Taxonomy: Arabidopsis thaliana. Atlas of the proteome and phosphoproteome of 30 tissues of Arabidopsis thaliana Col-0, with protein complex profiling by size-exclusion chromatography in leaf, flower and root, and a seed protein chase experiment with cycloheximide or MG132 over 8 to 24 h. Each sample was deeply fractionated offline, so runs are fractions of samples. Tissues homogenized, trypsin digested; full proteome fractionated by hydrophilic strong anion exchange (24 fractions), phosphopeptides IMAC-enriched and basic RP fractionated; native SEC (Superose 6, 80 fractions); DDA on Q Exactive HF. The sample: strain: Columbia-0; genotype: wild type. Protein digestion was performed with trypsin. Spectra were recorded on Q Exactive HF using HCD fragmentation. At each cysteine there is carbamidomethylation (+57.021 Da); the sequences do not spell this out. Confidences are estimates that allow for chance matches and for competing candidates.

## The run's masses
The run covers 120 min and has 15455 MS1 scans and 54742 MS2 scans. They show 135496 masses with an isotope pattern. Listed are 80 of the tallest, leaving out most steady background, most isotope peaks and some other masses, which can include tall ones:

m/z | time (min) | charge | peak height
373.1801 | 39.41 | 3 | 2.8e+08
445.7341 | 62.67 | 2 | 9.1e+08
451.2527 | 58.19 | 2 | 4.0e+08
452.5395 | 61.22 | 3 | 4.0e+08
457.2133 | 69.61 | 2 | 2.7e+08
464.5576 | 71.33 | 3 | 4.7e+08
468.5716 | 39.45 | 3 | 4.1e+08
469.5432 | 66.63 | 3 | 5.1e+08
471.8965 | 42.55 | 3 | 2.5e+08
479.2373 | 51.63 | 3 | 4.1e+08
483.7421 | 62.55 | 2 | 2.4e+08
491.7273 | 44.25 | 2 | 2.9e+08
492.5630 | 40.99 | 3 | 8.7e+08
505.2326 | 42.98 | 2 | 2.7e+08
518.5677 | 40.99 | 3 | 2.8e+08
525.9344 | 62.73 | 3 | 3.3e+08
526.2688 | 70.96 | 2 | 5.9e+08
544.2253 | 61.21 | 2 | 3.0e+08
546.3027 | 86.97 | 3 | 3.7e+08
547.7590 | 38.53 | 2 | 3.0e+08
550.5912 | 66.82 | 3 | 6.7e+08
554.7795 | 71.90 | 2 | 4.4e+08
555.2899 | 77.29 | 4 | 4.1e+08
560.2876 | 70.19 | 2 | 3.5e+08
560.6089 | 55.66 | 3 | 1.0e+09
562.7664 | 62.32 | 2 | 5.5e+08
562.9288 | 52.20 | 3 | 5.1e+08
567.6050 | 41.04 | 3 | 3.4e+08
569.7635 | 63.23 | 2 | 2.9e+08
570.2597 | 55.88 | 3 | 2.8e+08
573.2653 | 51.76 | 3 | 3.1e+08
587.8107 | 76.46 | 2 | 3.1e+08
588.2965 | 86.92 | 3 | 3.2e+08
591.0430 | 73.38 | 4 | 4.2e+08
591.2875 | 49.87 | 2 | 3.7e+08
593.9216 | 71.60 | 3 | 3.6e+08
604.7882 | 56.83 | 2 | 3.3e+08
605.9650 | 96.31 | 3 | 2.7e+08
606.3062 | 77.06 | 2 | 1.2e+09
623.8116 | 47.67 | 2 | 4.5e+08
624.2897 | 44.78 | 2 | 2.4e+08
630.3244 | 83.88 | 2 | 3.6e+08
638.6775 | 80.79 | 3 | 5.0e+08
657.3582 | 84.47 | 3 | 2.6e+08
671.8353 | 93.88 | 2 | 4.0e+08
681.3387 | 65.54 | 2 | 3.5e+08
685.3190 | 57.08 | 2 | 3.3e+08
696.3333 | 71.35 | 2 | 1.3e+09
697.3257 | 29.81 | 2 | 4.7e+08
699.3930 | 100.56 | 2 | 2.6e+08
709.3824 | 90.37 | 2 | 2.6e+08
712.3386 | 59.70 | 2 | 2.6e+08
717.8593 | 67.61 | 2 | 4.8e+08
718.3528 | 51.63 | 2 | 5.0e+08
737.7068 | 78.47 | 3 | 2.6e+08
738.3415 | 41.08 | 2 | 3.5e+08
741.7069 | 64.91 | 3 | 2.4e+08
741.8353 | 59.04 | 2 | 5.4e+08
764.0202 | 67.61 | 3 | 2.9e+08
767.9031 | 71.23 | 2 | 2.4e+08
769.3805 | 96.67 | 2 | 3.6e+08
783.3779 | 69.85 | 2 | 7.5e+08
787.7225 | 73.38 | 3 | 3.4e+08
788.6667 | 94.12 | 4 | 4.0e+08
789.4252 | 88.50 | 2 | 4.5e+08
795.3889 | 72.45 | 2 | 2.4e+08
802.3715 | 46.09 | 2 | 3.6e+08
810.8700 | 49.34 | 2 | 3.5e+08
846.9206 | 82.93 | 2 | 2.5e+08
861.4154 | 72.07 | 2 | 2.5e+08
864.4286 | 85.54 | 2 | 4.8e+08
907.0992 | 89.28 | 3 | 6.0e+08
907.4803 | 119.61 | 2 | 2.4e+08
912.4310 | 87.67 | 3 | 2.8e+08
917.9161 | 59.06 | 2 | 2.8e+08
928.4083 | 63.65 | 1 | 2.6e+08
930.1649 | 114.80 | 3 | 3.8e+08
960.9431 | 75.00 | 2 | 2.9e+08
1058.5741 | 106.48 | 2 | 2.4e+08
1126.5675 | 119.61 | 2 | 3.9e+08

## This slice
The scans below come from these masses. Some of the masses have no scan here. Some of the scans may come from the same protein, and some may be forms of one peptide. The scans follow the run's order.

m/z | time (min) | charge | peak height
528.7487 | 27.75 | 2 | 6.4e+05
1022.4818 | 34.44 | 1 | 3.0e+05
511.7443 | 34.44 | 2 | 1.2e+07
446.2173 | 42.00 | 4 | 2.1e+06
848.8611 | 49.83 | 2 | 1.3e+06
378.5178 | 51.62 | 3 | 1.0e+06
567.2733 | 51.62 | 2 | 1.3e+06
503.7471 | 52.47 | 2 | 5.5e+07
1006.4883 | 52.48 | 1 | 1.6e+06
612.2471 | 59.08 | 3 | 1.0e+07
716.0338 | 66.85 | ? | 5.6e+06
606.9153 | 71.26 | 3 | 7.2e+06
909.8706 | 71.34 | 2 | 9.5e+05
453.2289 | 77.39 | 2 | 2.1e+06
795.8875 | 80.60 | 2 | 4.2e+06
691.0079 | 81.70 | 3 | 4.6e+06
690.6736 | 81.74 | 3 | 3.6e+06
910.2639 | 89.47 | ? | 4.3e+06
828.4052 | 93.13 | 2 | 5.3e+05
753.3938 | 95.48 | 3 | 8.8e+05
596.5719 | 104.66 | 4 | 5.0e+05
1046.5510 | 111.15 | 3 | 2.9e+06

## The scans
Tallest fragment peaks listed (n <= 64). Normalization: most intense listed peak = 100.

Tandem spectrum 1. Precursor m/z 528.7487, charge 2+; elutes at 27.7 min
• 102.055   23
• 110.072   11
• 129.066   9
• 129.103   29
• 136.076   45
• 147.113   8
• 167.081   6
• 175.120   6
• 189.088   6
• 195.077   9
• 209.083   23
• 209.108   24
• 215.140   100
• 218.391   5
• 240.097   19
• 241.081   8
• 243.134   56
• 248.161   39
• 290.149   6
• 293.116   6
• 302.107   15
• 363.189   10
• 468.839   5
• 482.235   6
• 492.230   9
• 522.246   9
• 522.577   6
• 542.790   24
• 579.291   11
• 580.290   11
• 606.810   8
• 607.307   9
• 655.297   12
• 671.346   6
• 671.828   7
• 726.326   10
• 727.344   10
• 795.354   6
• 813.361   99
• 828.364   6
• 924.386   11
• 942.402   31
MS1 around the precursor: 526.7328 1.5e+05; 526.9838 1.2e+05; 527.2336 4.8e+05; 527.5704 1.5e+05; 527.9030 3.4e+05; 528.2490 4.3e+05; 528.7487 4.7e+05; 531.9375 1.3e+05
Fragment ions: none made
Possible sequences: unassigned

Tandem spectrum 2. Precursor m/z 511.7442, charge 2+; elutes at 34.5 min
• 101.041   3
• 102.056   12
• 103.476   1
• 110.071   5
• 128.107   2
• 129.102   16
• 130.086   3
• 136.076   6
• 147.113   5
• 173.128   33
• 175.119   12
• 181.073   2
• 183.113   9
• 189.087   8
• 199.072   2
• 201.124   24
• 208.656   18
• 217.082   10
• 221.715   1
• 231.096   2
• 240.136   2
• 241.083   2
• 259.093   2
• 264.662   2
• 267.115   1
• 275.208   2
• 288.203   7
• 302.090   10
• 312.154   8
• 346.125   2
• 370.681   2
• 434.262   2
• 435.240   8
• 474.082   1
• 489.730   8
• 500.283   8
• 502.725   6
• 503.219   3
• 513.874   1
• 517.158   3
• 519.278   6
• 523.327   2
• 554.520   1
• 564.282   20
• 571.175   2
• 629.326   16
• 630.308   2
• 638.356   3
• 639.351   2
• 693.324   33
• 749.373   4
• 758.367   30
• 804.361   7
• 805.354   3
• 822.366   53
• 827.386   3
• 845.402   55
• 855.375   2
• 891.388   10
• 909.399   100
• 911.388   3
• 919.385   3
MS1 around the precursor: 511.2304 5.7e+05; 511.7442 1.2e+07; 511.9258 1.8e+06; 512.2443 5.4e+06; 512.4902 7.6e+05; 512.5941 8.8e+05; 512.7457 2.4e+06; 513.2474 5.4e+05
Fragment ions:
909.40 → y7
845.40 → y7-CH4SO
822.37 → y6
173.13 → a2
693.32 → y5
758.37 → y6-CH4SO
201.12 → b2
564.28 → y4
629.33 → y5-CH4SO
102.06 → E immonium
175.12 → y1
891.39 → y7-H2O
217.08 → int(SE)
183.11 → b2-H2O
500.28 → y4-CH4SO
435.24 → y3
189.09 → int(SE-CO)
312.15 → b3-H2O
804.36 → y6-H2O
288.20 → y2
199.07 → int(SE-H2O)
241.08 → int(EE-H2O)
231.10 → int(EE-CO)
259.09 → int(EE)
346.13 → int(SEE)
Possible sequences:
1) ISEEEM(+15.99)LR | near certain, 99%
From: AT2G24420 protein (At2g24420, Q9ZQ26)

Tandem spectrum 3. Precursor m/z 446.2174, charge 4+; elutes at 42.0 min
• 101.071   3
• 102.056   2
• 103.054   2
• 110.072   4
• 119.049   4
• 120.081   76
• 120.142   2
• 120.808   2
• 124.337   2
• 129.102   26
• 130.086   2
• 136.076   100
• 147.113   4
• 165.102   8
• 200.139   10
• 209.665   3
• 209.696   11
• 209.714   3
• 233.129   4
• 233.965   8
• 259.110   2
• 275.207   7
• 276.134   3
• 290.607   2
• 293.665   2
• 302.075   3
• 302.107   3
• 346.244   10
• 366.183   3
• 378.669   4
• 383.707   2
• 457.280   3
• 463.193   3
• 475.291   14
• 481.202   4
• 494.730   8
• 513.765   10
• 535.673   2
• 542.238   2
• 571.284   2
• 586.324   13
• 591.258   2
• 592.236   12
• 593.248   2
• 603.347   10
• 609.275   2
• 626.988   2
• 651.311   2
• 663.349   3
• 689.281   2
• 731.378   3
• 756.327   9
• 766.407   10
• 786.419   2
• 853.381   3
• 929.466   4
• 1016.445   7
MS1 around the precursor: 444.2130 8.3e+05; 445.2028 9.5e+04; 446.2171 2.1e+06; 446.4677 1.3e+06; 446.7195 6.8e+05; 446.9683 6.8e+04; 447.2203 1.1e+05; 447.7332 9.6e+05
Fragment ions:
136.08 → Y immonium
120.08 → F immonium
129.10 → y1-H2O
475.29 → y4
586.32 → y5-NH3
603.35 → y5
766.41 → y6
200.14 → int(AK)
513.77 → y8++
346.24 → y3
756.33 → b6
275.21 → y2
1016.45 → b8
110.07 → H immonium
378.67 → b6++
147.11 → y1
929.47 → y7
481.20 → int(EHVD)
101.07 → Q immonium
276.13 → b2
457.28 → y4-H2O
853.38 → b7
130.09 → y1-NH3
383.71 → y6++
102.06 → E immonium
293.67 → y5-NH3++
542.24 → b4
571.28 → y9++
259.11 → b2-NH3
Possible sequences:
1) FQEHVDPYYQEAKK | near certain, 99%
From: AT2G24420 protein (At2g24420, Q9ZQ26)

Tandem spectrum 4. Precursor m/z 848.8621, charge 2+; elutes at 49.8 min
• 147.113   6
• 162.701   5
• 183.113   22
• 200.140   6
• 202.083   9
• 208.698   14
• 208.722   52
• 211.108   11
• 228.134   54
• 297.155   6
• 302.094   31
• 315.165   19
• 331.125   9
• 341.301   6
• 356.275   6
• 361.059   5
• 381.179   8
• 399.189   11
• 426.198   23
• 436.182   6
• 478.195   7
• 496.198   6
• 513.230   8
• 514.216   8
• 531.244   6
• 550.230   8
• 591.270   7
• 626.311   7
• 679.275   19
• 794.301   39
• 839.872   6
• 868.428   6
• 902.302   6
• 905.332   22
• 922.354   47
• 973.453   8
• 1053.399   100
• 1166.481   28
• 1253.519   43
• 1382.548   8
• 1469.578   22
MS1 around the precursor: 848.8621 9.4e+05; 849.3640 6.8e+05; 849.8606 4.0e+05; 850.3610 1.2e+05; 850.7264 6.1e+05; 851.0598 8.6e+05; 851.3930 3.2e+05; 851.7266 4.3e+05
Fragment ions:
1053.40 → y8
228.13 → b2
922.35 → y7
1253.52 → y10
794.30 → y6
1166.48 → y9
426.20 → b4-H2O
905.33 → y7-NH3
1469.58 → y12
315.17 → b3
679.28 → y5
211.11 → b2-NH3
331.13 → int(NSE)
202.08 → int(NS)
550.23 → y4
514.22 → b5-NH3
1382.55 → y11
513.23 → b5-H2O
626.31 → b6-H2O
839.87 → parent-H2O++
147.11 → y1
297.16 → b3-H2O
436.18 → y3
200.14 → a2
531.24 → b5
Possible sequences:
1) LNSESIMQDENCEK | near certain, 99%
From: Rab-GAP TBC domain-containing protein (At5g41940, A0A178UT72)

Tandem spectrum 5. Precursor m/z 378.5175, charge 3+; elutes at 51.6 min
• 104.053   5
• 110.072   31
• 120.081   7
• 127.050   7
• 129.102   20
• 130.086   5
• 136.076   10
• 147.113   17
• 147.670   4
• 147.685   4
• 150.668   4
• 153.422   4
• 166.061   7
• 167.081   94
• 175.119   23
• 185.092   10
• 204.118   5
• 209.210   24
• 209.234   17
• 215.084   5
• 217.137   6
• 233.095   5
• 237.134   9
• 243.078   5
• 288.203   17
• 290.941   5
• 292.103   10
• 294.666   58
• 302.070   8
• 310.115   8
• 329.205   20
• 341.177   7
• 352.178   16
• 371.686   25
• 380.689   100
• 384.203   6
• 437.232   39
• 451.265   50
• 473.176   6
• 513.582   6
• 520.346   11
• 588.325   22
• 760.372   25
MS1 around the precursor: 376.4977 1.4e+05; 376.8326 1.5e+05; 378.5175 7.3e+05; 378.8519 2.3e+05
Fragment ions:
380.69 → y6++
294.67 → y4++
451.27 → y3
437.23 → y7++
110.07 → H immonium
371.69 → y6-H2O++
760.37 → y6
175.12 → y1
588.33 → y4
288.20 → y2
352.18 → y5++
136.08 → Y immonium
310.12 → int(GDH)
473.18 → int(GDHY)
243.08 → b2-H2O
104.05 → M immonium
233.10 → a2
Possible sequences:
1) EMIGDHYLR | near certain, 99%
From: Exocyst subunit Exo70 family protein (At3g14090, A0A384KCC1)

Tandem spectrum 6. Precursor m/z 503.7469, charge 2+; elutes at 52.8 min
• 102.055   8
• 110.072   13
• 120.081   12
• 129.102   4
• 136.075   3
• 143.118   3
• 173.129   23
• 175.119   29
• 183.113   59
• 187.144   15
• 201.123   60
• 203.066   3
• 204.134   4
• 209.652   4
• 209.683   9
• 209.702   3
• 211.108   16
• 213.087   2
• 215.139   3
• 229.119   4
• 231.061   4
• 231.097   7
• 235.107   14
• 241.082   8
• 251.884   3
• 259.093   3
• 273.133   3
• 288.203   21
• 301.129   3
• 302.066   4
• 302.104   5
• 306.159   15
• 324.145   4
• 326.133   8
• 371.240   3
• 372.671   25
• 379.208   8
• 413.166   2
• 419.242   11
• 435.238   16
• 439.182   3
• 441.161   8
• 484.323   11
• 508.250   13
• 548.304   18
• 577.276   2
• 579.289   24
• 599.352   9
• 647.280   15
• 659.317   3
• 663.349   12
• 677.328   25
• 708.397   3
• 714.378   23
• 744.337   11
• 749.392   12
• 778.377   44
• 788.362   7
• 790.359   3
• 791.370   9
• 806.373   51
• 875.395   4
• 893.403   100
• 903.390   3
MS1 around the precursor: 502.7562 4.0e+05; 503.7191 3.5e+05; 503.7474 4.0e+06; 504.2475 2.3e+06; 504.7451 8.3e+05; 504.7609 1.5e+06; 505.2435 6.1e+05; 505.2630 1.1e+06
Compared with scan 2, this peptide measures about 15.99 Da lighter. The peaks in common include scan 2's b2, y1 and y2. Moved by the same mass: that scan's y3 to 419.24, y5 to 677.33, y6 to 806.37, y7 to 893.40.
Fragment ions:
893.40 → y7
201.12 → b2
183.11 → b2-H2O
806.37 → y6
175.12 → y1
677.33 → y5
173.13 → a2
288.20 → y2
419.24 → y3
241.08 → int(EE-H2O)
102.06 → E immonium
788.36 → y6-H2O
231.10 → int(EE-CO)
875.40 → y7-H2O
259.09 → int(EE)
659.32 → y5-H2O
Possible sequences:
1) ISEEEMLR | near certain, 99%
From: AT2G24420 protein (At2g24420, Q9ZQ26)

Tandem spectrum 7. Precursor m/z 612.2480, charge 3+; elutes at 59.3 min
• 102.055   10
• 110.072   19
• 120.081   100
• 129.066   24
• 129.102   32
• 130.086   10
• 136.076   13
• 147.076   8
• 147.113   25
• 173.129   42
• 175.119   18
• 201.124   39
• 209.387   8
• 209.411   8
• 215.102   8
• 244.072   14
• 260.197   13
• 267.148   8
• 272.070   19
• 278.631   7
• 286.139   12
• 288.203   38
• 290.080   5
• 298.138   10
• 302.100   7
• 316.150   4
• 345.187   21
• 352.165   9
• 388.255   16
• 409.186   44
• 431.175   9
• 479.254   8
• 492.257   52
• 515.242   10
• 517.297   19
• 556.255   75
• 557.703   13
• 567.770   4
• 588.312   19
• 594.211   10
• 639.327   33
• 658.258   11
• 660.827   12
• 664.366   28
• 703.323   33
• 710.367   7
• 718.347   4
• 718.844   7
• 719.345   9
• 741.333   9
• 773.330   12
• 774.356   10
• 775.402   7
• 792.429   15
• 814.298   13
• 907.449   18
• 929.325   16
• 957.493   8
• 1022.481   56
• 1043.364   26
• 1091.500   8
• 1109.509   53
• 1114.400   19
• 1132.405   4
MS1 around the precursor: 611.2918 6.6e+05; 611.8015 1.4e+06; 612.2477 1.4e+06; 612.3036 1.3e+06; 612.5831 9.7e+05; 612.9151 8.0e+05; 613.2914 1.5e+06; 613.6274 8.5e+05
Fragment ions:
120.08 → F immonium
556.26 → y4
492.26 → y4-CH4SO
409.19 → y3
703.32 → y5
639.33 → y5-CH4SO
1043.36 → b10-H2O
345.19 → y3-CH4SO
272.07 → b2-H2O
1114.40 → b11-H2O
110.07 → H immonium
175.12 → y1
929.33 → b9-H2O
136.08 → Y immonium
557.70 → b11-H2O++
814.30 → b8-H2O
773.33 → y14++
594.21 → b6-H2O
102.06 → a1
774.36 → y6
352.17 → y5++
741.33 → y14-CH4SO++
278.63 → y4++
710.37 → y6-CH4SO
290.08 → b2
1132.41 → b11
Possible sequences:
1) ECGGAHGYDNAFFSM(+15.99)R | very likely, 90%
From: Alkaline-phosphatase-like family protein (At4g29680, Q9SU83)

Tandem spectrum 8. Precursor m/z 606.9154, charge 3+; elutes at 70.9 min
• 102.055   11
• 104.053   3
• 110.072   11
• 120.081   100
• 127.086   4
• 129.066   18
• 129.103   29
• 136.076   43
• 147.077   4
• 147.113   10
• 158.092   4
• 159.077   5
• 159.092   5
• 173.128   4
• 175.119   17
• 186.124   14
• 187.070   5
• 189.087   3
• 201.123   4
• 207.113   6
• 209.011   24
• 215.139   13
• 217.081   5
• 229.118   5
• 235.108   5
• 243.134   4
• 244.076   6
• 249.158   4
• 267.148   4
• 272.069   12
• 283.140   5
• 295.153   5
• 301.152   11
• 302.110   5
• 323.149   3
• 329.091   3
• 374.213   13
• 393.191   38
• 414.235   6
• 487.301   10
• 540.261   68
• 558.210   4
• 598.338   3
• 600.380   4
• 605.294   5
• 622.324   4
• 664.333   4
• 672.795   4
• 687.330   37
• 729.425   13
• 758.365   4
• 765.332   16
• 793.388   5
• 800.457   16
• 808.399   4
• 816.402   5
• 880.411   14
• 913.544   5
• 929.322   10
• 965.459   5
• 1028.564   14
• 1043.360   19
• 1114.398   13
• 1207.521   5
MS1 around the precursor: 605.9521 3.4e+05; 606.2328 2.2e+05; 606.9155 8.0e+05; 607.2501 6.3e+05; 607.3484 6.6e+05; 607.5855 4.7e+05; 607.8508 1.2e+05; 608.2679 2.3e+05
Relative to scan 7, the neutral mass is about 16.00 Da lighter. Recurring here: that scan's y1. Moved by the same mass, divided by the ion's charge: scan 7's y3 to 393.19, y4 to 540.26, y5 to 687.33, y6 to 758.37, y14++ to 765.33.
Fragment ions:
120.08 → F immonium
540.26 → y4
136.08 → Y immonium
393.19 → y3
687.33 → y5
1043.36 → b10-H2O
129.07 → int(GA)
175.12 → y1
765.33 → y14++
1114.40 → b11-H2O
272.07 → b2-H2O
110.07 → H immonium
102.06 → a1
929.32 → b9-H2O
207.11 → int(FS-CO)
235.11 → int(FS)
1207.52 → y10
672.80 → y11++
758.37 → y6
158.09 → y1-NH3
104.05 → M immonium
323.15 → int(GGAH)
329.09 → b3-H2O
Possible sequences:
1) ECGGAHGYDNAFFSMR | near certain, 99%
From: Alkaline-phosphatase-like family protein (At4g29680, Q9SU83)
Likely co-fragmented peptide: GKDLAELIAAGR/2 at m/z 607.35, with b2 186.12, b3 301.15, y4 374.21, b4 414.24, y5 487.30, y6 600.38, y7 729.43, y9 913.54

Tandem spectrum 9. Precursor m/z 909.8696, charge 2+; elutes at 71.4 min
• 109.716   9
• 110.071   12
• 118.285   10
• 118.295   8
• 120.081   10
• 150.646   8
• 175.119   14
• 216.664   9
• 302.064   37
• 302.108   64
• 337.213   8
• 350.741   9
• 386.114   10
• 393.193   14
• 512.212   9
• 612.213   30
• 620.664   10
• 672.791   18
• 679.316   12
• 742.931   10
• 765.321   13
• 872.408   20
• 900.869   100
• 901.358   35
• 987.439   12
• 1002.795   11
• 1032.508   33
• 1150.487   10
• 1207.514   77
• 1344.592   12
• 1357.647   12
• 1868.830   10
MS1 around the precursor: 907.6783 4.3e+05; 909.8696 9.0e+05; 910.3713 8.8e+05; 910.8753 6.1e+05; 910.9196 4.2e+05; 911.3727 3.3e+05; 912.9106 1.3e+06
The same neutral mass as scan 8, in a different charge state and at about the same time. The peaks in common include scan 8's y1, y3, y10, y11++ and y14++.
Fragment ions:
900.87 → parent-H2O++
1207.51 → y10
901.36 → parent-NH3++
612.21 → b6
872.41 → y7
672.79 → y11++
393.19 → y3
175.12 → y1
765.32 → y14++
1344.59 → y11
110.07 → H immonium
987.44 → y8
386.11 → b4-H2O
1150.49 → y9
120.08 → F immonium
Possible sequences:
1) ECGGAHGYDNAFFSMR | near certain, 99%
From: Alkaline-phosphatase-like family protein (At4g29680, Q9SU83)

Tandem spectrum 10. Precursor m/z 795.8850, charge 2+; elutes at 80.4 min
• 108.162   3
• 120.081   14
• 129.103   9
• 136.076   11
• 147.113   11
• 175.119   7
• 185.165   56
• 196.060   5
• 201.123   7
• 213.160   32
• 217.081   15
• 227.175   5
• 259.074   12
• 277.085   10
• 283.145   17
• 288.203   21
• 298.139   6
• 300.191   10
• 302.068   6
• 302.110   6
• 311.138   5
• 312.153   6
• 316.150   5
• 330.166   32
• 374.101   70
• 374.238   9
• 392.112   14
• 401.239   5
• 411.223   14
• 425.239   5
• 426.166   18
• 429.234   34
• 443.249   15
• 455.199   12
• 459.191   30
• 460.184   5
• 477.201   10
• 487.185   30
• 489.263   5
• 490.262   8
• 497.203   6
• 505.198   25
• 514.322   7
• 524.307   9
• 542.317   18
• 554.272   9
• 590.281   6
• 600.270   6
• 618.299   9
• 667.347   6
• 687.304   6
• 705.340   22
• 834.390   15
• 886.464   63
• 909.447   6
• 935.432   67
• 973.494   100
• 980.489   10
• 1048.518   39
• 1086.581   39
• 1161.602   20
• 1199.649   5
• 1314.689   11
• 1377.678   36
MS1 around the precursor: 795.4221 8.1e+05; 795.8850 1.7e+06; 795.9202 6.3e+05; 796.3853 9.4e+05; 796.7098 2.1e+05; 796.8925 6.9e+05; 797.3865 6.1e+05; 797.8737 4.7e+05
Fragment ions:
973.49 → y9
374.10 → b3-H2O
886.46 → y8
1086.58 → y10
487.19 → b4-H2O
505.20 → b4
288.20 → y2
392.11 → b3
259.07 → b2-H2O
1314.69 → y12
277.09 → b2
477.20 → a4
490.26 → y4
175.12 → y1
687.30 → b6-H2O
298.14 → int(PEA)
600.27 → b5-H2O
316.15 → int(SDL)
Possible sequences:
1) EM(+15.99)DLISPEAVSDLR | near certain, 99%
From: Exocyst subunit Exo70 family protein (At3g14090, A0A384KCC1)
Likely co-fragmented peptide: IVSELITESEDNLK/2 at m/z 795.42, with y1 147.11, b2 213.16, b3 300.19, y3 374.24, b4 429.23, y4 489.26, b5 542.32, y6 705.34, y8 935.43, y9 1048.52, y10 1161.60, y12 1377.68

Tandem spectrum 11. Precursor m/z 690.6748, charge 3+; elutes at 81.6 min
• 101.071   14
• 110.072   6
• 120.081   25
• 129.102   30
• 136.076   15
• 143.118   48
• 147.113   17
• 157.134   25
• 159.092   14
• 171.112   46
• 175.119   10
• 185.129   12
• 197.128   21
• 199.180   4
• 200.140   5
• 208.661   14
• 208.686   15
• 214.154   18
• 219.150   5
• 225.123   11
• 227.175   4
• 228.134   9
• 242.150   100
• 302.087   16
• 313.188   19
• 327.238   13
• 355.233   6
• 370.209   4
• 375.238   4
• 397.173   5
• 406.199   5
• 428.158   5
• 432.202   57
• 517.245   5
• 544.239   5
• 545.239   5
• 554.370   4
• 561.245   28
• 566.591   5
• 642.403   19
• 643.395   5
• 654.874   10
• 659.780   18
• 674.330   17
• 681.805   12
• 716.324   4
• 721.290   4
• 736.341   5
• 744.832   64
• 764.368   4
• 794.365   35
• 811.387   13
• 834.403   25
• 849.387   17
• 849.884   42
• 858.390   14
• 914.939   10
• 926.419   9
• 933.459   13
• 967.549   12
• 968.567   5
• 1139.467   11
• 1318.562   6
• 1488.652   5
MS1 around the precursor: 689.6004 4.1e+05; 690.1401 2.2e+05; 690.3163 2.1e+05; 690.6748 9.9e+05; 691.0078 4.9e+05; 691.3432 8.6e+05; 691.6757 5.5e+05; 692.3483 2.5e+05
Fragment ions:
242.15 → b3
744.83 → y12++
432.20 → y3
143.12 → a2
171.11 → b2
849.88 → y14-NH3++
794.37 → y13++
561.25 → y4
157.13 → int(IA-CO)
313.19 → int(AIQ)
214.15 → a3
659.78 → y10++
849.39 → y14-H2O++
674.33 → y5
136.08 → Y immonium
101.07 → Q immonium
858.39 → y14++
327.24 → a4
811.39 → y6
185.13 → int(IA)
914.94 → y15++
175.12 → y1
926.42 → y7
228.13 → int(QV)
355.23 → b4
1318.56 → y10
110.07 → H immonium
200.14 → int(QV-CO)
545.24 → y8++
406.20 → y6++
1488.65 → y12
716.32 → y11++
Possible sequences:
1) GIAIQVGLNDYDHLEPCR | near certain, 99%
From: Rab-GAP TBC domain-containing protein (At5g41940, A0A178UT72)

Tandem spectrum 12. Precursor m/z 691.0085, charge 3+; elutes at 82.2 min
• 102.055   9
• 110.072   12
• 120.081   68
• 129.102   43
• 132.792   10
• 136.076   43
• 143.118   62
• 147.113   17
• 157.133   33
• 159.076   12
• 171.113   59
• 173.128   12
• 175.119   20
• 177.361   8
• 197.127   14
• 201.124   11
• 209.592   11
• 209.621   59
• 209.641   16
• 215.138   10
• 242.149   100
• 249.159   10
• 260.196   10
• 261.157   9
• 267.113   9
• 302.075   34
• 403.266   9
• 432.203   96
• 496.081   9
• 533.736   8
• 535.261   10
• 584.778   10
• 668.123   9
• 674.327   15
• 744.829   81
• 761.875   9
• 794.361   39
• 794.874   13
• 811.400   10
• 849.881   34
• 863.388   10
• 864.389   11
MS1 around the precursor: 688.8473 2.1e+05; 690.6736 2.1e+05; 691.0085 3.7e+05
Fragment ions:
242.15 → b3
432.20 → y3
744.83 → y12++
143.12 → a2
171.11 → b2
136.08 → Y immonium
794.36 → y13++
849.88 → y14-NH3++
175.12 → y1
674.33 → y5
110.07 → H immonium
102.06 → E immonium
Possible sequences:
1) GIAIQVGLNDYDHLEPCR with an M+1 precursor | very likely, 90%
From: Rab-GAP TBC domain-containing protein (At5g41940, A0A178UT72)

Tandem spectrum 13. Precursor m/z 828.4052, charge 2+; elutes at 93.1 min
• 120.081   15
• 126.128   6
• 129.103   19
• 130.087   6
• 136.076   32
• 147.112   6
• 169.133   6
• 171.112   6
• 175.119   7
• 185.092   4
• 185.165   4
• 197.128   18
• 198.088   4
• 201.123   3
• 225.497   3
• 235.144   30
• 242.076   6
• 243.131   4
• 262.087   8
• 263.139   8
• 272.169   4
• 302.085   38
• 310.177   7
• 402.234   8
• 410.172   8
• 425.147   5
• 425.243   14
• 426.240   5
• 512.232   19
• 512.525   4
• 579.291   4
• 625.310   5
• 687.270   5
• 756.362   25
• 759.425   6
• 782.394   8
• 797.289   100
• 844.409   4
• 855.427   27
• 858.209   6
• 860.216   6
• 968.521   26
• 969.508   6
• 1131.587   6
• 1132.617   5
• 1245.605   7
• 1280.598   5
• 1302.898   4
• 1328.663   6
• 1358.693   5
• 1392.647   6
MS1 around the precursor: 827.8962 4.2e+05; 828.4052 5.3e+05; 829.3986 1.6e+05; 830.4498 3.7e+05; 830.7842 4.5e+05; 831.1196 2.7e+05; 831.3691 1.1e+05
Fragment ions:
136.08 → Y immonium
235.14 → a2
855.43 → y7
968.52 → y8
756.36 → y6
129.10 → y1-H2O
512.23 → y4
263.14 → b2
410.17 → b3
310.18 → y2
1245.61 → y10
1131.59 → y9
1392.65 → y11
147.11 → y1
130.09 → y1-NH3
687.27 → b5
625.31 → y5
425.15 → int(M(+15.99)NY)
Possible sequences:
1) YVM(+15.99)NYIVMISDYK with an M+1 precursor | very likely, 90%
From: Exocyst subunit Exo70 family protein (At3g14090, A0A384KCC1)

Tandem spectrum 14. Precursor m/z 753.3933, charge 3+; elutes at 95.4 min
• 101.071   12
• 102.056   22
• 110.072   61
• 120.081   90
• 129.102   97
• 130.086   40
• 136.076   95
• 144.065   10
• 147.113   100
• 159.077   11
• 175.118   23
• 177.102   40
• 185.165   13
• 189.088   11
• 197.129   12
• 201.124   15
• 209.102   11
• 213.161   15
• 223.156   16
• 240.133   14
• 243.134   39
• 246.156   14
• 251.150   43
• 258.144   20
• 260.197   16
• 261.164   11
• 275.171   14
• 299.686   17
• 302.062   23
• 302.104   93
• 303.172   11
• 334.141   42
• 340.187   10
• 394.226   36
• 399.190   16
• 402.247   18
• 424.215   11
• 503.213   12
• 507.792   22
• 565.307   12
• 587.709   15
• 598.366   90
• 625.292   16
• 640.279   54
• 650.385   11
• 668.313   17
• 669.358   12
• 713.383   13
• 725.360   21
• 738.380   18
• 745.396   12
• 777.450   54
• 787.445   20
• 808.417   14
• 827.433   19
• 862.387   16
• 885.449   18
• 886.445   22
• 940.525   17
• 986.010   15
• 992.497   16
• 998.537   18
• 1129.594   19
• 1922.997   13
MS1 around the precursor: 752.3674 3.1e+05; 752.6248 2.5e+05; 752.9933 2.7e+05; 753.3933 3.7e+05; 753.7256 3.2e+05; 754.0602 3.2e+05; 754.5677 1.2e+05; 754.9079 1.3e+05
Fragment ions:
147.11 → y1
129.10 → y1-H2O
136.08 → Y immonium
120.08 → F immonium
110.07 → H immonium
130.09 → y1-NH3
394.23 → y6++
507.79 → y8++
787.45 → y6
258.14 → y2-NH3
1129.59 → y9
885.45 → b8
738.38 → b7
998.54 → b9
399.19 → b4-H2O
625.29 → b6
992.50 → b17++
275.17 → y2
565.31 → y9++
101.07 → Q immonium
189.09 → a2
650.39 → y5
Possible sequences:
1) DTSLAHIFIMN(+0.98)NIHYIVQK | likely, 75%
2) DTSLAHIFIMNN(+0.98)IHYIVQK | long shot, 15%
From: Exocyst subunit Exo70 family protein (At3g14090, A0A384KCC1)

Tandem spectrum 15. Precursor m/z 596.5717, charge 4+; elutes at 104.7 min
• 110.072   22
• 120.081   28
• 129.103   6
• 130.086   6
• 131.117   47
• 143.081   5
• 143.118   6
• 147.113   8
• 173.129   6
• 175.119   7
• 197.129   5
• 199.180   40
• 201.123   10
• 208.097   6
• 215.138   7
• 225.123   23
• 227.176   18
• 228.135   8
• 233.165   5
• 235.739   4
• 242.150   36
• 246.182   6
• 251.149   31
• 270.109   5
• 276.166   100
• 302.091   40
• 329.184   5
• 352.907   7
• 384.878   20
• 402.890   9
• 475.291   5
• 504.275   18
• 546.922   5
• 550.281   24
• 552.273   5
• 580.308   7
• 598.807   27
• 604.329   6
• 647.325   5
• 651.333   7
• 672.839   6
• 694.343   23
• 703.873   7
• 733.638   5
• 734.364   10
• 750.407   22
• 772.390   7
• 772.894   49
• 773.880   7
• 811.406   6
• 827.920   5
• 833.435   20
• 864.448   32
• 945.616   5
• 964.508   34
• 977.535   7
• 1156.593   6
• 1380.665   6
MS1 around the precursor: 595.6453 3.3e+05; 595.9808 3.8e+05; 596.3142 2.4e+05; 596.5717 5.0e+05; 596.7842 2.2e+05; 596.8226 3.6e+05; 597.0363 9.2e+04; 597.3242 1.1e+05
Fragment ions:
864.45 → y8
251.15 → b2
120.08 → F immonium
598.81 → b10++
550.28 → b9++
694.34 → y6
110.07 → H immonium
147.11 → y1
977.54 → y9
703.87 → b12++
129.10 → y1-H2O
130.09 → y1-NH3
647.33 → b11++
Possible sequences:
1) LHYVDSDRIPPIIGLVDEGFK | very likely, 90%
From: Alkaline-phosphatase-like family protein (At4g29680, Q9SU83)
Likely co-fragmented peptide: LQSLIEHMVTELDTR/3 at m/z 595.65, with y1 175.12, b2 242.15, y2 276.17, b3 329.18, y4 504.28, y6 734.36, y7 833.44

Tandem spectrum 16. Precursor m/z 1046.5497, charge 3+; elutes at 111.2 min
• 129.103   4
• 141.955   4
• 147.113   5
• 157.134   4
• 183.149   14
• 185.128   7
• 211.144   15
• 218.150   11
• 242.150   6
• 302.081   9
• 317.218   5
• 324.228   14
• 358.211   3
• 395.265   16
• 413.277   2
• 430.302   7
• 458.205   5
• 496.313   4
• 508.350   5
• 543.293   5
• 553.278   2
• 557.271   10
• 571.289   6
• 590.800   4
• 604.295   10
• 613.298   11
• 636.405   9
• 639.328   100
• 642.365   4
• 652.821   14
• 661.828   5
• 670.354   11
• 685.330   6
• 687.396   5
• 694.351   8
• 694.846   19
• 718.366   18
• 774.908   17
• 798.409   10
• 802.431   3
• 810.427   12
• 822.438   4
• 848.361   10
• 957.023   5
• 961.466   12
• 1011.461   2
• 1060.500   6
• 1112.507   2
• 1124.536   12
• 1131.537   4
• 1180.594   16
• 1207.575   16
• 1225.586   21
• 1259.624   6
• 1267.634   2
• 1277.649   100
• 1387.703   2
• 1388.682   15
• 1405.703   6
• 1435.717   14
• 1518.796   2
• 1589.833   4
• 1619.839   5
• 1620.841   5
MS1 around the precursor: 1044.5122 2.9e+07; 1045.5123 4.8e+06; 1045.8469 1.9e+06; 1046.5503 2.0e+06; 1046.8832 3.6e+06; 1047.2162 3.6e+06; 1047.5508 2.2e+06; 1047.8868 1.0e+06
Fragment ions:
1277.65 → y13
639.33 → y13++
1225.59 → b10
694.85 → y14-NH3++
1180.59 → y12
1207.58 → b10-H2O
395.27 → int(PLLA)
211.14 → b2
1388.68 → y14-NH3
183.15 → a2
1435.72 → b12
324.23 → int(PLL)
1124.54 → b9
961.47 → b8
670.35 → b6
218.15 → y2
557.27 → int(PSSWV)
798.41 → b7
636.41 → int(PLLAIQ)
694.35 → y14-H2O++
430.30 → y4
185.13 → int(LA)
1405.70 → y14
1259.62 → y13-H2O
571.29 → b5
242.15 → int(IQ)
685.33 → int(PSSWVQ)
1620.84 → b14 iso1
508.35 → int(PLLAI)
317.22 → y3
458.21 → int(PSSW)
543.29 → a5
147.11 → y1
687.40 → y7
1619.84 → b14
957.02 → y19++
590.80 → y12++
129.10 → y1-H2O
1589.83 → y16
157.13 → int(LA-CO)
802.43 → y8
1518.80 → y15
553.28 → b5-H2O
413.28 → y4-NH3
1387.70 → y14-H2O
Possible sequences:
1) IPSSWVQYYTPLLAIQPPSGHDAADIVAK | likely, 75%
2) PISSWVQYYTPLLAIQPPSGHDAADIVAK | long shot, 20%
From: Alkaline-phosphatase-like family protein (At4g29680, Q9SU83), if the peptide is right

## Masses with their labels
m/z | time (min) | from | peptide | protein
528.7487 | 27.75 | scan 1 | unknown | -
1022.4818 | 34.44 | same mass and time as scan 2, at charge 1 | ISEEEM(+15.99)LR | AT2G24420 protein (Q9ZQ26)
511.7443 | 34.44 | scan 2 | ISEEEM(+15.99)LR | AT2G24420 protein (Q9ZQ26)
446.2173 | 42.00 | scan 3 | FQEHVDPYYQEAKK | AT2G24420 protein (Q9ZQ26)
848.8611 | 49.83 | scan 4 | LNSESIMQDENCEK | Rab-GAP TBC domain-containing protein (A0A178UT72)
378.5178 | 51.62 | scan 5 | EMIGDHYLR | Exocyst subunit Exo70 family protein (A0A384KCC1)
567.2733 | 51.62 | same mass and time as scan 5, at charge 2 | EMIGDHYLR | Exocyst subunit Exo70 family protein (A0A384KCC1)
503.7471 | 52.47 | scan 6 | ISEEEMLR | AT2G24420 protein (Q9ZQ26)
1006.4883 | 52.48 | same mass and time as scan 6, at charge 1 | ISEEEMLR | AT2G24420 protein (Q9ZQ26)
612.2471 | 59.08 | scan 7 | ECGGAHGYDNAFFSM(+15.99)R | Alkaline-phosphatase-like family protein (Q9SU83)
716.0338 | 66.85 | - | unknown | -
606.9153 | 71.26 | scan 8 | ECGGAHGYDNAFFSMR | Alkaline-phosphatase-like family protein (Q9SU83)
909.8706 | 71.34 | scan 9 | ECGGAHGYDNAFFSMR | Alkaline-phosphatase-like family protein (Q9SU83)
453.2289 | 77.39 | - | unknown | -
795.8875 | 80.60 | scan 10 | EM(+15.99)DLISPEAVSDLR | Exocyst subunit Exo70 family protein (A0A384KCC1)
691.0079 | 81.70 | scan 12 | GIAIQVGLNDYDHLEPCR with an M+1 precursor | Rab-GAP TBC domain-containing protein (A0A178UT72)
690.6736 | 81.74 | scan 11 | GIAIQVGLNDYDHLEPCR | Rab-GAP TBC domain-containing protein (A0A178UT72)
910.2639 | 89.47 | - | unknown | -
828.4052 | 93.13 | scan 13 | YVM(+15.99)NYIVMISDYK with an M+1 precursor | Exocyst subunit Exo70 family protein (A0A384KCC1)
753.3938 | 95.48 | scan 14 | DTSLAHIFIMN(+0.98)NIHYIVQK (uncertain) | Exocyst subunit Exo70 family protein (A0A384KCC1)
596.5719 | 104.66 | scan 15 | LHYVDSDRIPPIIGLVDEGFK | Alkaline-phosphatase-like family protein (Q9SU83)
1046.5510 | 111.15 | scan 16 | IPSSWVQYYTPLLAIQPPSGHDAADIVAK (uncertain) | Alkaline-phosphatase-like family protein (Q9SU83), if the peptide is right

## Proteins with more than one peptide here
- Scans 2, 3 and 6: 2 peptides of AT2G24420 protein (At2g24420, Q9ZQ26). These scans cover residues 182-189 and 306-319 of its 440 residues.
- Scans 4, 11 and 12: 2 peptides of Rab-GAP TBC domain-containing protein (At5g41940, A0A178UT72). These scans cover residues 214-227 and 323-340 of its 549 residues.
- Scans 5, 10, 13 and 14: 4 peptides of Exocyst subunit Exo70 family protein (At3g14090, A0A384KCC1). These scans cover residues 172-185, 382-394, 451-469 and 478-486 of its 623 residues.
- Scans 7, 8, 9 and 15: 2 peptides of Alkaline-phosphatase-like family protein (At4g29680, Q9SU83). These scans cover residues 397-417 and 427-442 of its 496 residues. Scan 16 may belong here too.